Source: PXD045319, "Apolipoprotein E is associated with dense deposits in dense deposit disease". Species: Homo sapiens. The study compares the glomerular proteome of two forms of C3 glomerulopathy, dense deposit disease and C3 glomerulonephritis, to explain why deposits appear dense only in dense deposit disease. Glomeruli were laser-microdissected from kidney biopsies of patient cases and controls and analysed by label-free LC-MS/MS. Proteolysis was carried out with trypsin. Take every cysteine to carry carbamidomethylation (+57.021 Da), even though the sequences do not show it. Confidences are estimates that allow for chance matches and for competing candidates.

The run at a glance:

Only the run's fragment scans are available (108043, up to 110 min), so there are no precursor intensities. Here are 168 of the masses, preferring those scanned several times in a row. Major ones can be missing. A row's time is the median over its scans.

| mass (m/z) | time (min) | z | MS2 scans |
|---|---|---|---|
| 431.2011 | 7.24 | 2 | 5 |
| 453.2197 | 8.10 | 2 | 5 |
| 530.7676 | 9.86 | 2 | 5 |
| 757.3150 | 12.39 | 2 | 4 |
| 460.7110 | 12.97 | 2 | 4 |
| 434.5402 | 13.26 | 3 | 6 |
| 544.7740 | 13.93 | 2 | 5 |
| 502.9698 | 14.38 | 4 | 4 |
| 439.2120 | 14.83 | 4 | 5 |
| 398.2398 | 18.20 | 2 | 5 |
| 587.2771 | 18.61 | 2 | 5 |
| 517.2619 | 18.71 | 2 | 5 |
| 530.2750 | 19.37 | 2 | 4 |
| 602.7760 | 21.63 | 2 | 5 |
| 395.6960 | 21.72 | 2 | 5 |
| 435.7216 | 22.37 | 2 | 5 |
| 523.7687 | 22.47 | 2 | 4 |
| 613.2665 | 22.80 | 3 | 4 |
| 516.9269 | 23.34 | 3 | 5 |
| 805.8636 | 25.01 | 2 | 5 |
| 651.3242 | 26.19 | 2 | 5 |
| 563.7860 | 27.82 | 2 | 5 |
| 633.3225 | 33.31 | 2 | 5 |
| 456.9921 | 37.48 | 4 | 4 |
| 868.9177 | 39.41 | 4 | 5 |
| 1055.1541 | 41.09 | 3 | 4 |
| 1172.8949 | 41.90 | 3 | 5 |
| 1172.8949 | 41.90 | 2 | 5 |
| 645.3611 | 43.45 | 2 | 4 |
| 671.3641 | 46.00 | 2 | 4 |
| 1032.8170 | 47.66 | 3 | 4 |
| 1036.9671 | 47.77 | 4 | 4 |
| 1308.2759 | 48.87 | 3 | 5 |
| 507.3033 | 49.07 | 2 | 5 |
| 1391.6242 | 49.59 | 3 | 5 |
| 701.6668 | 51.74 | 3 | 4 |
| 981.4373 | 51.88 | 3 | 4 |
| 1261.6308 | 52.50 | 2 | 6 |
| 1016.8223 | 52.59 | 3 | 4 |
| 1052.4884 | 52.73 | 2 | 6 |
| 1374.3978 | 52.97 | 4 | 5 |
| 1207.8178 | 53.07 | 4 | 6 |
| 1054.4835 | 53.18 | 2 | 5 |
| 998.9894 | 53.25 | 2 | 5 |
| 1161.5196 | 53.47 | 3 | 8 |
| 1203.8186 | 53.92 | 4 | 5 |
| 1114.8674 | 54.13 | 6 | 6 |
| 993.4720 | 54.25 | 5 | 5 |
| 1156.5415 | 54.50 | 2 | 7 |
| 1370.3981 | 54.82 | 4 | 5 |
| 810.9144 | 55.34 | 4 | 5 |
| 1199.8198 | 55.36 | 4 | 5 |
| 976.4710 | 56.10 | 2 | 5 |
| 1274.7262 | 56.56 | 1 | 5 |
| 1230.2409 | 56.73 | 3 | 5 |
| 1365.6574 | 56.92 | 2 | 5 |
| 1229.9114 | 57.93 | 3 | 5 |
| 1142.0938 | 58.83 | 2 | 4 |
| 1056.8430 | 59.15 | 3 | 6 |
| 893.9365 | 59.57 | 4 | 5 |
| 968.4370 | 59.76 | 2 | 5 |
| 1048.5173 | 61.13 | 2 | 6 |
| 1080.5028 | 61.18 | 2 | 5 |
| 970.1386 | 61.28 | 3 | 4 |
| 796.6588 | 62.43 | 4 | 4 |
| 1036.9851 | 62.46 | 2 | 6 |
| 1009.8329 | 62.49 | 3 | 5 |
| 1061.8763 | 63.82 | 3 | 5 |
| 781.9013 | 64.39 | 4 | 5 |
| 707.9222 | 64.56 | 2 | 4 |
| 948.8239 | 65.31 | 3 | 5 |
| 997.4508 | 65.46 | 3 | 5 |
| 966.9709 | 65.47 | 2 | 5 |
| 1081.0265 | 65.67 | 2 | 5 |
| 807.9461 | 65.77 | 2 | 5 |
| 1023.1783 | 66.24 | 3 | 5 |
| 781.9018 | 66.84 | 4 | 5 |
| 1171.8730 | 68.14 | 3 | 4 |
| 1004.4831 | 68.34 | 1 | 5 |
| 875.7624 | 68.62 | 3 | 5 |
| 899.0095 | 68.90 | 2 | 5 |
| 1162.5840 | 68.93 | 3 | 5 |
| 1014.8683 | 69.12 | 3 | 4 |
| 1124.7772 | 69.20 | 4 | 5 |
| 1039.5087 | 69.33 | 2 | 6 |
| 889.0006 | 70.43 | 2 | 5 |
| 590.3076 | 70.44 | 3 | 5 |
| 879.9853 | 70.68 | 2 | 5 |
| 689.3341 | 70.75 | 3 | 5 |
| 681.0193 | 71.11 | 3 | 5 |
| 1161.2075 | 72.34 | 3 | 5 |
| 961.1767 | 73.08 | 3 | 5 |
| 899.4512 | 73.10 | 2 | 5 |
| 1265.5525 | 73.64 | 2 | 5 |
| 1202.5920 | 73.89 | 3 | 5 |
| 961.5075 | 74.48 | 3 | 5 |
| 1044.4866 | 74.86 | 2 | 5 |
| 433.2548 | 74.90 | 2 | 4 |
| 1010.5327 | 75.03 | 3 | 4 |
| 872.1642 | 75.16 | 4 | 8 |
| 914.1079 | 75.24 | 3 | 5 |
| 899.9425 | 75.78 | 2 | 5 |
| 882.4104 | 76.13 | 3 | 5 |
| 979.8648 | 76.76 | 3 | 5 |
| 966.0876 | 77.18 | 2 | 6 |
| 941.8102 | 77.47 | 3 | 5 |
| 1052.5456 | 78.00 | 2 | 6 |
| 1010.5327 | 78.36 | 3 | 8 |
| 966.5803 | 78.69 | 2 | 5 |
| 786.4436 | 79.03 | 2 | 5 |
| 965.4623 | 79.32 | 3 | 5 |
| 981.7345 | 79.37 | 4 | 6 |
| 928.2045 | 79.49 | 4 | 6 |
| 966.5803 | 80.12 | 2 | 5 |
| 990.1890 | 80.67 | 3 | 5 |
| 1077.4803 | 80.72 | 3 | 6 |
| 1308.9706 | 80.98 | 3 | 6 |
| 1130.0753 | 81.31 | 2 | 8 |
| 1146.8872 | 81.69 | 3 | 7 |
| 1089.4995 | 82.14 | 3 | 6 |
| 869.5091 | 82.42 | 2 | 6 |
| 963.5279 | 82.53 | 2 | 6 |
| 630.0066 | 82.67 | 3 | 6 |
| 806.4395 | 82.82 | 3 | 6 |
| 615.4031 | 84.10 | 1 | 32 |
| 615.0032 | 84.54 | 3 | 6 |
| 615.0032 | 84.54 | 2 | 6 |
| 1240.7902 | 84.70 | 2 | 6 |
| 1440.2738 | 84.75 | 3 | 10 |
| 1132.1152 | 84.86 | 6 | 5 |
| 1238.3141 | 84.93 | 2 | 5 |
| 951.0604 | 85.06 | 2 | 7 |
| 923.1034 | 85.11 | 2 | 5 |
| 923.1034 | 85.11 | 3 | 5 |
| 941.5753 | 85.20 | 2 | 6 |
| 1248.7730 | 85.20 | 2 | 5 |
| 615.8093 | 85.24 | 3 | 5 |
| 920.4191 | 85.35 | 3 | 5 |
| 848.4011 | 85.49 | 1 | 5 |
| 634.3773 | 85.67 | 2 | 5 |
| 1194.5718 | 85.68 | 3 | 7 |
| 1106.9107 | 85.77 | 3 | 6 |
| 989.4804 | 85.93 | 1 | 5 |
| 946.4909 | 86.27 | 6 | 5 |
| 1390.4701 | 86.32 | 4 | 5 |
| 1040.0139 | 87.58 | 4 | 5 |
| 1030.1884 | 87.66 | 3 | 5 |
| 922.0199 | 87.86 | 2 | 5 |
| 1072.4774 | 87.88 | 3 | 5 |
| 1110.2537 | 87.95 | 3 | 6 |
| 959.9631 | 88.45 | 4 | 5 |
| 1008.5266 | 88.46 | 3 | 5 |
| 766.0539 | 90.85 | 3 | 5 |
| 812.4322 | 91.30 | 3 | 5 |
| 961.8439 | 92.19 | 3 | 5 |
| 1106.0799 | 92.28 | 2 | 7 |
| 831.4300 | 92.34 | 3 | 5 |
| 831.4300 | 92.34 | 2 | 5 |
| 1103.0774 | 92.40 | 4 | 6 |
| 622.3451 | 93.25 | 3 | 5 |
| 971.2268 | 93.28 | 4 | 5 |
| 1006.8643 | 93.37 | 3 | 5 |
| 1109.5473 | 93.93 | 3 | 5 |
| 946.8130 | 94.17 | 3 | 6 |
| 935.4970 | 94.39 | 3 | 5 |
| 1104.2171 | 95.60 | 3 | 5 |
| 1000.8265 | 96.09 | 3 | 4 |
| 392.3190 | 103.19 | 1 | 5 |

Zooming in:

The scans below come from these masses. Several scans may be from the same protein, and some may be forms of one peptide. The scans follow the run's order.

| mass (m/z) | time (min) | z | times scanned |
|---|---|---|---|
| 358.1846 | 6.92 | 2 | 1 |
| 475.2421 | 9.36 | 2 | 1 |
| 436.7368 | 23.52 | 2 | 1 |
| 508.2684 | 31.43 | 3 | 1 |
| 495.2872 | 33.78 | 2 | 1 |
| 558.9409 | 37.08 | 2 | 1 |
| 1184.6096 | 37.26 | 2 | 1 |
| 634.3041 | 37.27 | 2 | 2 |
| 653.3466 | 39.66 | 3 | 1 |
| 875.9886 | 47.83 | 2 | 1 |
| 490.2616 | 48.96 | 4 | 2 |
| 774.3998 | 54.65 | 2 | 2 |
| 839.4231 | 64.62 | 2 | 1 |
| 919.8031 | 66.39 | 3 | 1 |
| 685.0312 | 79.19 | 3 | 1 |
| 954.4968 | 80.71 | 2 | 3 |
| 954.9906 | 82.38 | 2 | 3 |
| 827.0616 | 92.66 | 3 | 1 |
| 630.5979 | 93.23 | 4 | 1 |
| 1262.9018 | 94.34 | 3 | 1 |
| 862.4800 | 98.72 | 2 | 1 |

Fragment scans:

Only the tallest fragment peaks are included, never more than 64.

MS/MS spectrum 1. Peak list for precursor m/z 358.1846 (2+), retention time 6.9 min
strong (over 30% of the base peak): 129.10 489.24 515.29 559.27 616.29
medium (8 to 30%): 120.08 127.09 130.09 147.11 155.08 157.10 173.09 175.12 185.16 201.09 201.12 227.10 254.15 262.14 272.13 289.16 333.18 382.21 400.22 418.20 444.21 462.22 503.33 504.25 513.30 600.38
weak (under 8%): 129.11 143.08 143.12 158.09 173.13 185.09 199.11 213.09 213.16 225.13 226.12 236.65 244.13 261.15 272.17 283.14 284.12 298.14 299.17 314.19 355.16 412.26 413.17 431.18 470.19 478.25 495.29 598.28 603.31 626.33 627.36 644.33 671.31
Labelled peaks: 147.11 [y(1)], 262.14 [y(2)], 333.18 [y(3)], 462.22 [y(4)], 559.27 [y(5)], 616.29 [y(6)], 157.10 [b(2)], 254.15 [b(3)], 130.09 [y(1)-NH3], 244.13 [y(2)-H2O], 444.21 [y(4)-H2O], 598.28 [y(6)-H2O], 129.10 [a(2)], 127.09 [GP-CO internal], 155.08 [GP internal], 173.09 [EA-CO internal], 199.11 [PE-CO internal], 201.09 [EA internal], 227.10 [PE internal], 284.12 [GPE internal], 298.14 [PEA internal], 355.16 [GPEA internal], 413.17 [PEAD internal]
Proposed peptide: VGPEADK (0.99)
From: Fibrinogen gamma chain (FGG, P02679)

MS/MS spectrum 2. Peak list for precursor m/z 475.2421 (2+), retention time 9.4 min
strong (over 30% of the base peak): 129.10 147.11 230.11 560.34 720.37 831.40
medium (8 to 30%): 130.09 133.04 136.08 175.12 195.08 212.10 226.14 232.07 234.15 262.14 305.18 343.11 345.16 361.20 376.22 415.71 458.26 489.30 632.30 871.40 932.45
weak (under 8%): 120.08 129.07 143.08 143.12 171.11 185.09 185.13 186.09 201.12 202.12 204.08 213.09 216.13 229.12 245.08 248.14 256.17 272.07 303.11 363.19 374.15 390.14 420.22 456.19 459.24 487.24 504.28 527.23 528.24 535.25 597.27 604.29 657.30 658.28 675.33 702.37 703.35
Labelled peaks: 147.11 [y(1)], 234.15 [y(2)], 305.18 [y(3)], 376.22 [y(4)], 489.30 [y(5)], 560.34 [y(6)], 720.37 [y(7)], 230.11 [b(2)], 390.14 [b(3)], 129.10 [y(1)-H2O], 130.09 [y(1)-NH3], 216.13 [y(2)-H2O], 702.37 [y(7)-H2O], 703.35 [y(7)-NH3], 831.40 [y(8)-NH3], 415.71 [y(8)-H2O++], 212.10 [b(2)-H2O], 213.09 [b(2)-NH3], 202.12 [a(2)], 143.08 [AA internal], 185.13 [AL internal], 204.08 [CA-CO internal], 232.07 [CA internal], 256.17 [ALA internal], 345.16 [CAL internal], 133.04 [immonium C(cam)]
Proposed peptide: TQCALAASK (0.99)
From: Vacuolar protein sorting-associated protein 35 (VPS35, Q96QK1)

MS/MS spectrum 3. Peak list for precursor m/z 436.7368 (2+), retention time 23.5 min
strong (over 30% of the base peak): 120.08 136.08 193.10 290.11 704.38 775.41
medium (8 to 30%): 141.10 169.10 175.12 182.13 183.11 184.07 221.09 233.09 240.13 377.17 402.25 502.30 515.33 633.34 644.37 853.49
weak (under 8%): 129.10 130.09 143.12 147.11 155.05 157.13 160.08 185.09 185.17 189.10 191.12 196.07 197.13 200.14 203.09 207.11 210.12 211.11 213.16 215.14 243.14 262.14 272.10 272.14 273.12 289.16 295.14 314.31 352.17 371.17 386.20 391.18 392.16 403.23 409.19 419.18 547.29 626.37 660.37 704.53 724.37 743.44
Labelled peaks: 175.12 [y(1)], 403.23 [y(3)], 502.30 [y(4)], 633.34 [y(5)], 704.38 [y(6)], 775.41 [y(7)], 169.10 [b(2)], 240.13 [b(3)], 371.17 [b(4)], 272.14 [y(2)-H2O], 273.12 [y(2)-NH3], 386.20 [y(3)-NH3], 141.10 [a(2)]
Proposed peptide: PAAMVLDR (0.99)
From: Netrin-4 (NTN4, Q9HB63)

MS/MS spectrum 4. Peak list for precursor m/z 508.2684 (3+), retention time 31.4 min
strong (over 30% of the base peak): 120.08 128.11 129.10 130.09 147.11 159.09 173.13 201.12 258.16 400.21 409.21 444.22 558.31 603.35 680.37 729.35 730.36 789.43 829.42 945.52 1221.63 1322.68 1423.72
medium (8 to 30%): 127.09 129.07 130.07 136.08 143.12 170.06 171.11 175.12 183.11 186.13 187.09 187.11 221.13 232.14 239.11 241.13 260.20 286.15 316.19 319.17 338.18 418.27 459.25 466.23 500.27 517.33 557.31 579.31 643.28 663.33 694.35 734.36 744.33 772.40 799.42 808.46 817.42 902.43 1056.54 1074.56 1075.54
Labelled peaks: 147.11 [y(1)], 260.20 [y(2)], 418.27 [y(4)], 517.33 [y(5)], 808.46 [y(7)], 945.52 [y(8)], 1074.56 [y(9)], 1221.63 [y(10)], 1322.68 [y(11)], 1423.72 [y(12)], 201.12 [b(2)], 129.10 [y(1)-H2O], 130.09 [y(1)-NH3], 1056.54 [y(9)-H2O], 183.11 [b(2)-H2O], 173.13 [a(2)], 120.08 [immonium F], 136.08 [immonium Y]
Proposed peptide: VTTFEHQYVSAIK (0.99)
From: Guanine nucleotide-binding protein subunit alpha-11 (GNA11, P29992)

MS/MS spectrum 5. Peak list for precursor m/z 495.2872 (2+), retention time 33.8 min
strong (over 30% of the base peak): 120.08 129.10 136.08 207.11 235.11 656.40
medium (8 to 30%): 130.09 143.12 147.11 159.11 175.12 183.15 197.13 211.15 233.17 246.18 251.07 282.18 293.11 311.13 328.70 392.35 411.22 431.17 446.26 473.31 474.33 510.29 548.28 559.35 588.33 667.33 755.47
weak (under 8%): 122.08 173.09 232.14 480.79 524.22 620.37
Labelled peaks: 147.11 [y(1)], 246.18 [y(2)], 446.26 [y(4)], 559.35 [y(5)], 656.40 [y(6)], 328.70 [y(6)++], 755.47 [y(7)], 235.11 [b(2)], 129.10 [y(1)-H2O], 130.09 [y(1)-NH3], 207.11 [a(2)], 183.15 [PI-CO internal], 197.13 [VP internal], 211.15 [PI internal], 282.18 [PIA internal], 411.22 [PIAQ[Deamidated] internal], 510.29 [PIAQ[Deamidated]V internal], 136.08 [immonium Y]
Proposed peptide: AYVPIAQ[Deamidated]VK (0.95)
From: Transmembrane glycoprotein NMB (GPNMB, Q14956)

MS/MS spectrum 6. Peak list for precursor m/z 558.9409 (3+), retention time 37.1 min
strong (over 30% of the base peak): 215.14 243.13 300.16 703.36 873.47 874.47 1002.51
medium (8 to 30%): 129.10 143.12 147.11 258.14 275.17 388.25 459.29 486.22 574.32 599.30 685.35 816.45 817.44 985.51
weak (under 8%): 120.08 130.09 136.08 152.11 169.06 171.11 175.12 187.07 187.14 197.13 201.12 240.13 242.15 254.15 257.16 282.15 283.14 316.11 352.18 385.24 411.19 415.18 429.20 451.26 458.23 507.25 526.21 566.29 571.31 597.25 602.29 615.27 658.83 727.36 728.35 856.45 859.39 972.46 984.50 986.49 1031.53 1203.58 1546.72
Labelled peaks: 175.12 [y(1)], 451.26 [y(3)], 566.29 [y(4)], 703.36 [y(5)], 352.18 [y(5)++], 816.45 [y(6)], 1031.53 [y(8)], 1203.58 [y(10)], 602.29 [y(10)++], 658.83 [y(11)++], 1546.72 [y(13)], 859.39 [b(8)], 972.46 [b(9)], 685.35 [y(5)-H2O], 507.25 [y(8)-H2O++], 136.08 [immonium Y]
Proposed peptide: KDDLGDTNLHDYLR (0.99)
From: GTPase IMAP family member 4 (GIMAP4, Q9NUV9)

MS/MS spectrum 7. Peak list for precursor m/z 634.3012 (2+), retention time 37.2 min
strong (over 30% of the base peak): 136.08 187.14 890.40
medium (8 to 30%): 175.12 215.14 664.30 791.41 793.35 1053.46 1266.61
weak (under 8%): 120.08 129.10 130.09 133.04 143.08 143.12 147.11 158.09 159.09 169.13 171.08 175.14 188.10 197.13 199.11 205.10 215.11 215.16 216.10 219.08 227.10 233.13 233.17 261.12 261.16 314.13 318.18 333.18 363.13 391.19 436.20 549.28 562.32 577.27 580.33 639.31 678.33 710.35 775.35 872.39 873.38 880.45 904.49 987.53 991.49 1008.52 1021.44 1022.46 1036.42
Labelled peaks: 175.12 [y(1)], 391.19 [y(3)], 577.27 [y(4)], 664.30 [y(5)], 793.35 [y(6)], 890.40 [y(7)], 1053.46 [y(8)], 215.14 [b(2)], 158.09 [y(1)-NH3], 872.39 [y(7)-H2O], 197.13 [b(2)-H2O], 187.14 [a(2)], 199.11 [PE-CO internal], 227.10 [PE internal], 233.13 [YP-CO internal], 261.12 [YP internal], 314.13 [PES internal], 136.08 [immonium Y], 159.09 [immonium W]
Proposed peptide: TLYPESWTDR (0.99)
From: Netrin-4 (NTN4, Q9HB63)

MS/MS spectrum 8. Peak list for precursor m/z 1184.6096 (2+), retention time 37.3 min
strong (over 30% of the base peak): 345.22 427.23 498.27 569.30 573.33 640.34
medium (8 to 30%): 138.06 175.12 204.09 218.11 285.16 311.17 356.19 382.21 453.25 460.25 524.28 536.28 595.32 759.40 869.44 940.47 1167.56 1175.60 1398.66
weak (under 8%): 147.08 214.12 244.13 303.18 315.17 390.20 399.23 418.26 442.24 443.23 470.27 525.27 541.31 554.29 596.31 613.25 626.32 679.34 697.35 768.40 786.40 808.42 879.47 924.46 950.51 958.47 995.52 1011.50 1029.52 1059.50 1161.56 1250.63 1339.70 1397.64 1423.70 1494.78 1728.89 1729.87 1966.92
Labelled peaks: 147.08 [y(1)], 218.11 [y(2)], 390.20 [y(4)], 1175.60 [y(13)], 1728.89 [y(20)], 214.12 [b(3)], 285.16 [b(4)], 356.19 [b(5)], 427.23 [b(6)], 498.27 [b(7)], 569.30 [b(8)], 640.34 [b(9)], 808.42 [b(11)], 879.47 [b(12)], 950.51 [b(13)], 443.23 [y(5)-H2O], 399.23 [a(6)], 470.27 [a(7)], 541.31 [a(8)], 244.13 [AAT internal], 311.17 [AAAP internal], 315.17 [AAAT internal], 382.21 [PAAAA internal]
Proposed peptide: AAAAAAAAAPAAAATAPTTAATTAATAAQ (0.99)
From: Signal recognition particle 14 kDa protein (SRP14, P37108)

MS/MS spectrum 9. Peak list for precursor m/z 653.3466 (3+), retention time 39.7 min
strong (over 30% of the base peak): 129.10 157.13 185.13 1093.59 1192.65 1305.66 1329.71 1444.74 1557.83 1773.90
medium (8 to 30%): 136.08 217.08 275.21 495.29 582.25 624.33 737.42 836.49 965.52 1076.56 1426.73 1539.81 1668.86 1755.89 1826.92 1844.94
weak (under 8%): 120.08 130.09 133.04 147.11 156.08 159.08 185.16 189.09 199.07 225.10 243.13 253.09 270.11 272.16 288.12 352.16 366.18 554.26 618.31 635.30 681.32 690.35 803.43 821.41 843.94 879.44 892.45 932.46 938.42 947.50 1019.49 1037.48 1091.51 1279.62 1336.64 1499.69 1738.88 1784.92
Labelled peaks: 147.11 [y(1)], 275.21 [y(2)], 495.29 [y(4)], 624.33 [y(5)], 737.42 [y(6)], 836.49 [y(7)], 965.52 [y(8)], 1093.59 [y(9)], 1192.65 [y(10)], 1329.71 [y(11)], 1444.74 [y(12)], 1557.83 [y(13)], 843.94 [y(14)++], 1773.90 [y(15)], 1844.94 [y(16)], 185.13 [b(2)], 272.16 [b(3)], 129.10 [y(1)-H2O], 130.09 [y(1)-NH3], 1076.56 [y(9)-NH3], 1426.73 [y(12)-H2O], 1539.81 [y(13)-H2O], 1668.86 [y(14)-H2O], 1755.89 [y(15)-H2O], 1826.92 [y(16)-H2O], 157.13 [a(2)], 159.08 [AS internal], 189.09 [SE-CO internal], 199.07 [SE-H2O internal], 217.08 [SE internal], 225.10 [DH-CO internal], 243.13 [EL internal], 253.09 [DH internal], 270.11 [ASE-H2O internal], 288.12 [ASE internal], 352.16 [DHV internal], 366.18 [LDH internal], 136.08 [immonium Y]
Proposed peptide: LASELDHVQEVLEGYKK (0.99)

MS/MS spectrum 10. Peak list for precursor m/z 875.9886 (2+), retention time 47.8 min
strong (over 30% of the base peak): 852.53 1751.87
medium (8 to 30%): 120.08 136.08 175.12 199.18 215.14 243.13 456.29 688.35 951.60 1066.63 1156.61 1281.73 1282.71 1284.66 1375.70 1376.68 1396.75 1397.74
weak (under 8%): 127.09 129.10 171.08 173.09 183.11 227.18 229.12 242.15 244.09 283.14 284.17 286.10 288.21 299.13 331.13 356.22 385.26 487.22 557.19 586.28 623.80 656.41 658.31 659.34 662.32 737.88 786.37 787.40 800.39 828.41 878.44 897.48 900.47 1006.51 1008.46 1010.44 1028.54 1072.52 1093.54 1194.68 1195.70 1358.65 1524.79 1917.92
Labelled peaks: 175.12 [y(1)], 288.21 [y(2)], 385.26 [y(3)], 456.29 [y(4)], 656.41 [y(6)], 852.53 [y(8)], 951.60 [y(9)], 1066.63 [y(10)], 1194.68 [y(11)], 1281.73 [y(12)], 1396.75 [y(13)], 1524.79 [y(14)], 227.18 [b(2)], 800.39 [b(7)], 199.18 [a(2)], 242.15 [LQ internal], 244.09 [QD internal], 331.13 [QDS internal]
Proposed peptide: LLQDSQDVPVTVAPLR (0.99)
From: ALS2 C-terminal-like protein (ALS2CL, Q60I27)

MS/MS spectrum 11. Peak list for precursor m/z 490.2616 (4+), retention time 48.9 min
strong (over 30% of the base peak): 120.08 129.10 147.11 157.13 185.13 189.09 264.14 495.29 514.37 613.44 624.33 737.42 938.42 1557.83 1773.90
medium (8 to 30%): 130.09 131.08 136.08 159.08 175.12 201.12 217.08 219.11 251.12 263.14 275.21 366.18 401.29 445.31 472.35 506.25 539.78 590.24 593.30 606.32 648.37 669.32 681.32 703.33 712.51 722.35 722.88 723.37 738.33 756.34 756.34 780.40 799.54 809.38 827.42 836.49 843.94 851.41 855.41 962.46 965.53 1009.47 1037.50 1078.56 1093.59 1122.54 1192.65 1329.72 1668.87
Same neutral mass as scan 9, in a different charge state, but 9 min later. The peaks in common include that scan's y(7), y(8), y(9), y(10), y(11), y(13), y(14)++ and y(15).
Labelled peaks: 147.11 [y(1)], 275.21 [y(2)], 495.29 [y(4)], 624.33 [y(5)], 737.42 [y(6)], 836.49 [y(7)], 965.53 [y(8)], 1093.59 [y(9)], 1192.65 [y(10)], 1329.72 [y(11)], 722.88 [y(12)++], 1557.83 [y(13)], 843.94 [y(14)++], 1773.90 [y(15)], 185.13 [b(2)], 1122.54 [b(10)], 129.10 [y(1)-H2O], 130.09 [y(1)-NH3], 606.32 [y(5)-H2O], 1668.87 [y(14)-H2O], 723.37 [b(13)-H2O++], 157.13 [a(2)], 131.08 [AS-CO internal], 159.08 [AS internal], 189.09 [SE-CO internal], 217.08 [SE internal], 366.18 [LDH internal], 136.08 [immonium Y]
Proposed peptide: LASELDHVQEVLEGYKK (0.99)
Looks chimeric with: RHPDYSVVLLLR (3+, m/z 489.95): 175.12 [y(1)], 401.29 [y(3)], 506.25 [b(4)], 514.37 [y(4)], 613.44 [y(5)], 712.51 [y(6)], 756.34 [b(6)], 799.54 [y(7)], 855.41 [b(7)]

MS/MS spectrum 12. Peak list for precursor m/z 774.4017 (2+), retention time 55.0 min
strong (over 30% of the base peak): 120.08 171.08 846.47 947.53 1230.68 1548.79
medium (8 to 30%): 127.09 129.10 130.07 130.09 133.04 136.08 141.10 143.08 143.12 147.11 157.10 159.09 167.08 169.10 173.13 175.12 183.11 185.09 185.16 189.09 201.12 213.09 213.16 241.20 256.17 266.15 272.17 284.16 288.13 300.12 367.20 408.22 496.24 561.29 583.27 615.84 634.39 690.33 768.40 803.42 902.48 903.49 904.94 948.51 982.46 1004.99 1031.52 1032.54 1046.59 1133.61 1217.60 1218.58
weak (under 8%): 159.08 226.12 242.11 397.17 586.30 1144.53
Labelled peaks: 147.11 [y(1)], 408.22 [y(3)], 634.39 [y(5)], 846.47 [y(7)], 947.53 [y(8)], 1046.59 [y(9)], 1133.61 [y(10)], 1230.68 [y(11)], 615.84 [y(11)++], 189.09 [b(2)], 129.10 [y(1)-H2O], 130.09 [y(1)-NH3], 171.08 [b(2)-H2O], 300.12 [b(3)-H2O], 397.17 [b(4)-H2O], 583.27 [b(6)-H2O], 157.10 [PS-CO internal], 167.08 [PS-H2O internal], 173.13 [VT-CO internal], 183.11 [VT-H2O internal], 185.09 [PS internal], 201.12 [VT internal], 213.09 [PD internal], 266.15 [PSV-H2O internal], 284.16 [PSV internal], 120.08 [immonium F]
Proposed peptide: STEPSVTPDLLNFK (0.99)
From: Myosin phosphatase Rho-interacting protein (MPRIP, Q6WCQ1)
Looks chimeric with: EVTWEVLEGEVEK (2+, m/z 773.89): 561.29 [y(5)], 690.33 [y(6)], 803.42 [y(7)], 902.48 [y(8)], 1031.52 [y(9)]

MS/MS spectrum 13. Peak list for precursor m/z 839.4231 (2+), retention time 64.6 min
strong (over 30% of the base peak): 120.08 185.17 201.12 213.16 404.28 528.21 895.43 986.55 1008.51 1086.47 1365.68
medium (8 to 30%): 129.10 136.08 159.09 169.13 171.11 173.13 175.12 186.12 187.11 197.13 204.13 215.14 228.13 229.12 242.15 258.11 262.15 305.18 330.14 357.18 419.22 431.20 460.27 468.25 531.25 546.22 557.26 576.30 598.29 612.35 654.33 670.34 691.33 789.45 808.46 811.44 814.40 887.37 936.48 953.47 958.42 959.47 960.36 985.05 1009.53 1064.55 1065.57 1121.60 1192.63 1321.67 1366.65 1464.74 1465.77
Labelled peaks: 175.12 [y(1)], 262.15 [y(2)], 576.30 [y(5)], 691.33 [y(6)], 895.43 [y(8)], 1008.51 [y(9)], 1121.60 [y(10)], 1192.63 [y(11)], 1321.67 [y(12)], 229.12 [b(2)], 357.18 [b(3)], 557.26 [b(5)], 670.34 [b(6)], 201.12 [a(2)], 120.08 [immonium F]
Proposed peptide: DLQEALLGFDVQSSR (0.99)
From: ALS2 C-terminal-like protein (ALS2CL, Q60I27)

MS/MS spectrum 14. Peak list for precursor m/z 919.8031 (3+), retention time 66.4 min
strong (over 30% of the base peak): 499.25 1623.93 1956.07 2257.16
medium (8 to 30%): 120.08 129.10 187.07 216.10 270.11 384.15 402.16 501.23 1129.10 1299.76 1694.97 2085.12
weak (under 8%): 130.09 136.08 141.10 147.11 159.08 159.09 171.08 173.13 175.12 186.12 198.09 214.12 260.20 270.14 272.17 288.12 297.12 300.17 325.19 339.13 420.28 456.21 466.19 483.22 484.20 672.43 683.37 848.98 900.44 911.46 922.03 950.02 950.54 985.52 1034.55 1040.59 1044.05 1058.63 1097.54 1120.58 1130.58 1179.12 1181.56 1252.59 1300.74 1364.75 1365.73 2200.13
Labelled peaks: 147.11 [y(1)], 260.20 [y(2)], 672.43 [y(6)], 1299.76 [y(11)], 1623.93 [y(14)], 1694.97 [y(15)], 950.02 [y(17)++], 1956.07 [y(18)], 2085.12 [y(19)], 2200.13 [y(20)], 2257.16 [y(21)], 1129.10 [y(21)++], 187.07 [b(2)], 288.12 [b(3)], 402.16 [b(4)], 501.23 [b(5)], 129.10 [y(1)-H2O], 130.09 [y(1)-NH3], 1040.59 [y(9)-NH3], 1034.55 [y(19)-NH3++], 1120.58 [y(21)-NH3++], 270.11 [b(3)-H2O], 384.15 [b(4)-H2O], 483.22 [b(5)-H2O], 484.20 [b(5)-NH3], 159.08 [a(2)], 186.12 [NV-CO internal], 198.09 [TN-H2O internal], 214.12 [NV internal], 216.10 [TN internal], 325.19 [PNI internal], 120.08 [immonium F]
Proposed peptide: DATNVGDEGGFAPNILENK[Methyl]EGLELLK (0.65); alternatively DATNVGDEGGFAPNILENKE[Methyl]GLELLK (0.20)
From: Alpha-enolase (ENO1, P06733)

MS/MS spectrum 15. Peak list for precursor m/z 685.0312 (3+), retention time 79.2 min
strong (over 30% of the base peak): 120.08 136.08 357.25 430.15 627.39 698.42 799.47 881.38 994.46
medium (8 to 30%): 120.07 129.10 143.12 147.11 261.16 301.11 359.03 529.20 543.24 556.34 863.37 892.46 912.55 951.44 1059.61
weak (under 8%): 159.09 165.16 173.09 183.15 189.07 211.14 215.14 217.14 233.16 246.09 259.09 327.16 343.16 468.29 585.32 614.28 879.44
Labelled peaks: 147.11 [y(1)], 357.25 [y(3)], 556.34 [y(5)], 627.39 [y(6)], 698.42 [y(7)], 799.47 [y(8)], 912.55 [y(9)], 1059.61 [y(10)], 189.07 [b(2)], 246.09 [b(3)], 881.38 [b(10)], 994.46 [b(11)], 129.10 [y(1)-H2O], 468.29 [y(4)-NH3], 863.37 [b(10)-H2O], 173.09 [TA internal], 183.15 [PL-CO internal], 211.14 [PL internal], 215.14 [LT internal], 233.16 [LF-CO internal], 261.16 [LF internal], 120.08 [immonium F], 136.08 [immonium Y]
Proposed peptide: MGGSSGALYGLFLTAAAQPLK (0.99)
From: Triokinase/FMN cyclase (TKFC, Q3LXA3)

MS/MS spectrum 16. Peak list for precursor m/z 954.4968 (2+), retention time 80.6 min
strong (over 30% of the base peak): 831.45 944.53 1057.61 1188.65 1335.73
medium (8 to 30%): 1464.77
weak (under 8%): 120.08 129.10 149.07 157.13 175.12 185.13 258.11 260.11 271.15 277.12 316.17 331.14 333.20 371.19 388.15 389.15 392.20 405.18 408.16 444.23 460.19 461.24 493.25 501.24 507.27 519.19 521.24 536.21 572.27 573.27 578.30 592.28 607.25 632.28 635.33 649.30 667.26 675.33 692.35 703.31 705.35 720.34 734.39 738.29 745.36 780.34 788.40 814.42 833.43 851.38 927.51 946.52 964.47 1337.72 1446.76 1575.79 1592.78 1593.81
Labelled peaks: 175.12 [y(1)], 507.27 [y(4)], 578.30 [y(5)], 635.33 [y(6)], 734.39 [y(7)], 831.45 [y(8)], 944.53 [y(9)], 1057.61 [y(10)], 1188.65 [y(11)], 1335.73 [y(12)], 1464.77 [y(13)], 185.13 [b(2)], 316.17 [b(3)], 444.23 [b(4)], 573.27 [b(5)], 720.34 [b(6)], 851.38 [b(7)], 964.47 [b(8)], 814.42 [y(8)-NH3], 927.51 [y(9)-NH3], 1446.76 [y(13)-H2O], 1575.79 [y(14)-NH3], 788.40 [y(14)-NH3++], 703.31 [b(6)-NH3], 157.13 [a(2)], 692.35 [a(6)], 258.11 [QE internal], 260.11 [MQ internal], 277.12 [EF internal], 331.14 [AMQ internal], 389.15 [MQE internal], 392.20 [FMI internal], 405.18 [QEF internal], 408.16 [EFM internal], 460.19 [AMQE internal], 521.24 [EFMI internal], 536.21 [MQEF internal], 120.08 [immonium F]
Proposed peptide: LAMQEFMILPVGAANFR (0.99)
From: Alpha-enolase (ENO1, P06733)

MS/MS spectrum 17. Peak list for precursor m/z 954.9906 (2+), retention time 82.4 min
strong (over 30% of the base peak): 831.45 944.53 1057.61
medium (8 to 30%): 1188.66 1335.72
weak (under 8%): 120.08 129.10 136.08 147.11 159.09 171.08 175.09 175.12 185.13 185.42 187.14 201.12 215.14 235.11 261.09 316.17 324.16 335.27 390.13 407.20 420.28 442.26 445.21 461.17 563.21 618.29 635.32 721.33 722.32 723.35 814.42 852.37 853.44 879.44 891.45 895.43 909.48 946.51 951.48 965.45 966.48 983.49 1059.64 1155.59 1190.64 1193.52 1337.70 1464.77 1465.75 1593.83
Relative to scan 16, this peptide measures about 0.99 Da heavier. Recurring here: that scan's y(1), y(6), y(8), y(9), y(10), y(11), y(12) and y(13). Shifted by that mass: scan 16's b(4) to 445.21, b(6) to 721.33, b(7) to 852.37, b(8) to 965.45.
Labelled peaks: 175.12 [y(1)], 635.32 [y(6)], 831.45 [y(8)], 944.53 [y(9)], 1057.61 [y(10)], 1188.66 [y(11)], 1335.72 [y(12)], 1464.77 [y(13)], 1593.83 [y(14)], 185.13 [b(2)], 316.17 [b(3)], 445.21 [b(4)], 721.33 [b(6)], 852.37 [b(7)], 965.45 [b(8)], 814.42 [y(8)-NH3], 261.09 [MQ[Deamidated] internal], 390.13 [MQ[Deamidated]E internal], 461.17 [AMQ[Deamidated]E internal], 120.08 [immonium F]
Proposed peptide: LAMQ[Deamidated]EFMILPVGAANFR (0.99)
From: Alpha-enolase (ENO1, P06733)

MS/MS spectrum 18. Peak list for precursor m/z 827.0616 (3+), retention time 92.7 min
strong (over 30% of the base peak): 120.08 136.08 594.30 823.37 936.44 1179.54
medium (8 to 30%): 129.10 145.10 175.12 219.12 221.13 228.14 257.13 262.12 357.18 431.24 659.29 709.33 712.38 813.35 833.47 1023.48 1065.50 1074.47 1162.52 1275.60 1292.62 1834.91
Labelled peaks: 175.12 [y(1)], 431.24 [y(4)], 594.30 [y(5)], 709.33 [y(6)], 823.37 [y(7)], 936.44 [y(8)], 1065.50 [y(9)], 1179.54 [y(10)], 1292.62 [y(11)], 813.35 [b(7)], 1074.47 [b(9)], 1162.52 [y(10)-NH3], 1275.60 [y(11)-NH3], 221.13 [a(2)], 219.12 [AF internal], 228.14 [NI internal], 262.12 [FN internal], 357.18 [LNE internal], 120.08 [immonium F], 136.08 [immonium Y]
Proposed peptide: FTSCVAFFNILNELNDYAGQR (0.99)
From: Formin-binding protein 1-like (FNBP1L, Q5T0N5)

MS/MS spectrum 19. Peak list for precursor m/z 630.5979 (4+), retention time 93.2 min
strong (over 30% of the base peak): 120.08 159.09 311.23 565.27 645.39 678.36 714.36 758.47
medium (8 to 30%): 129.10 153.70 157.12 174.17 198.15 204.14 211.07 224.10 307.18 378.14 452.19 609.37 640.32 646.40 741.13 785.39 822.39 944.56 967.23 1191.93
Labelled peaks: 204.14 [y(2)], 645.39 [y(6)], 758.47 [y(7)], 944.56 [y(8)], 452.19 [b(4)], 565.27 [b(5)], 678.36 [b(6)], 129.10 [y(1)-H2O], 159.09 [immonium W]
Proposed peptide: HEANLLPMKEDLALWLTNLLGK (0.90)
From: Growth arrest-specific protein 2 (GAS2, O43903)

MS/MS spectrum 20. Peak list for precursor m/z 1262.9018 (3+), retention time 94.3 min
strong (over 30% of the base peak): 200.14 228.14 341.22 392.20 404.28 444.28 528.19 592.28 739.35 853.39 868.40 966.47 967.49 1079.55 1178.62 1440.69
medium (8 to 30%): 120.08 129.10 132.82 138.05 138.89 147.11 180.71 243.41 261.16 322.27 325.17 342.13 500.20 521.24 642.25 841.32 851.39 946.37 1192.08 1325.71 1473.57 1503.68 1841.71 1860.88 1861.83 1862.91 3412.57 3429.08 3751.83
Labelled peaks: 147.11 [y(1)], 261.16 [y(2)], 392.20 [y(3)], 521.24 [y(4)], 592.28 [y(5)], 853.39 [y(7)], 966.47 [y(8)], 1079.55 [y(9)], 1178.62 [y(10)], 1325.71 [y(11)], 1440.69 [y(12)], 1860.88 [y(16)], 228.14 [b(2)], 341.22 [b(3)], 739.35 [b(7)], 868.40 [b(8)], 129.10 [y(1)-H2O], 851.39 [b(8)-NH3], 200.14 [a(2)], 528.19 [PDEGE internal], 120.08 [immonium F]
Proposed peptide: NILPDEGEPTDEETTGDISDSMDFVLLNFAEMNK (0.90)
From: Vacuolar protein sorting-associated protein 35 (VPS35, Q96QK1)

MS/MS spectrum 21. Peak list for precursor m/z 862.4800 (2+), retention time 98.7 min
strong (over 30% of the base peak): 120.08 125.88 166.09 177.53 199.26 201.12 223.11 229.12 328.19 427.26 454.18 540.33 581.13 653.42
Labelled peaks: 166.09 [y(1)], 223.11 [y(2)], 229.12 [b(2)], 328.19 [b(3)], 427.26 [b(4)], 540.33 [b(5)], 653.42 [b(6)], 201.12 [a(2)], 120.08 [immonium F]
Proposed peptide: DLVVLLFETALLSSGF (0.90)
From: Heat shock protein HSP 90-beta (HSP90AB1, P08238) (or a close relative)

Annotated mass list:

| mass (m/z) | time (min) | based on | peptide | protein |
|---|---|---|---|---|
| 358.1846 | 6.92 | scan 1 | VGPEADK | FGG |
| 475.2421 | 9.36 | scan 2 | TQCALAASK | VPS35 |
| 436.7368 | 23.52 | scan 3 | PAAMVLDR | NTN4 |
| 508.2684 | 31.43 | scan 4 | VTTFEHQYVSAIK | GNA11 |
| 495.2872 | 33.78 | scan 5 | AYVPIAQ[Deamidated]VK | GPNMB |
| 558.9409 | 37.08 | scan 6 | KDDLGDTNLHDYLR | GIMAP4 |
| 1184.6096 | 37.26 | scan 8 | AAAAAAAAAPAAAATAPTTAATTAATAAQ | SRP14 |
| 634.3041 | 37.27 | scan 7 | TLYPESWTDR | NTN4 |
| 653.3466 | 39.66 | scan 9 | LASELDHVQEVLEGYKK | - |
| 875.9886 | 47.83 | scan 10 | LLQDSQDVPVTVAPLR | ALS2CL |
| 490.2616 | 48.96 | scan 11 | LASELDHVQEVLEGYKK | - |
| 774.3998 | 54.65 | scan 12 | STEPSVTPDLLNFK | MPRIP |
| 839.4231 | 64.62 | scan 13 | DLQEALLGFDVQSSR | ALS2CL |
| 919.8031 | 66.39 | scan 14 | DATNVGDEGGFAPNILENK[Methyl]EGLELLK (site uncertain) | ENO1 |
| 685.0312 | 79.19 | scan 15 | MGGSSGALYGLFLTAAAQPLK | TKFC |
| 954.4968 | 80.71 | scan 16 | LAMQEFMILPVGAANFR | ENO1 |
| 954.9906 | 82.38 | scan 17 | LAMQ[Deamidated]EFMILPVGAANFR | ENO1 |
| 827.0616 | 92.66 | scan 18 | FTSCVAFFNILNELNDYAGQR | FNBP1L |
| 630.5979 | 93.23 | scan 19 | HEANLLPMKEDLALWLTNLLGK | GAS2 |
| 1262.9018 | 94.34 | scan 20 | NILPDEGEPTDEETTGDISDSMDFVLLNFAEMNK | VPS35 |
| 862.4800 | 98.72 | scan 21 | DLVVLLFETALLSSGF | HSP90AB1 (or a close relative) |

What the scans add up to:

- Scans 2 and 20: 2 peptides of Vacuolar protein sorting-associated protein 35 (VPS35, Q96QK1). These scans cover residues 159-192 and 651-659 of its 796 residues.
- Scans 3 and 7: 2 peptides of Netrin-4 (NTN4, Q9HB63). These scans cover residues 139-146 and 565-574 of its 628 residues.
- Scans 10 and 13: 2 peptides of ALS2 C-terminal-like protein (ALS2CL, Q60I27). These scans cover residues 232-247 and 617-631 of its 953 residues.
- Scans 14, 16 and 17: 2 peptides of Alpha-enolase (ENO1, P06733). These scans cover residues 163-179 and 203-228 of its 434 residues.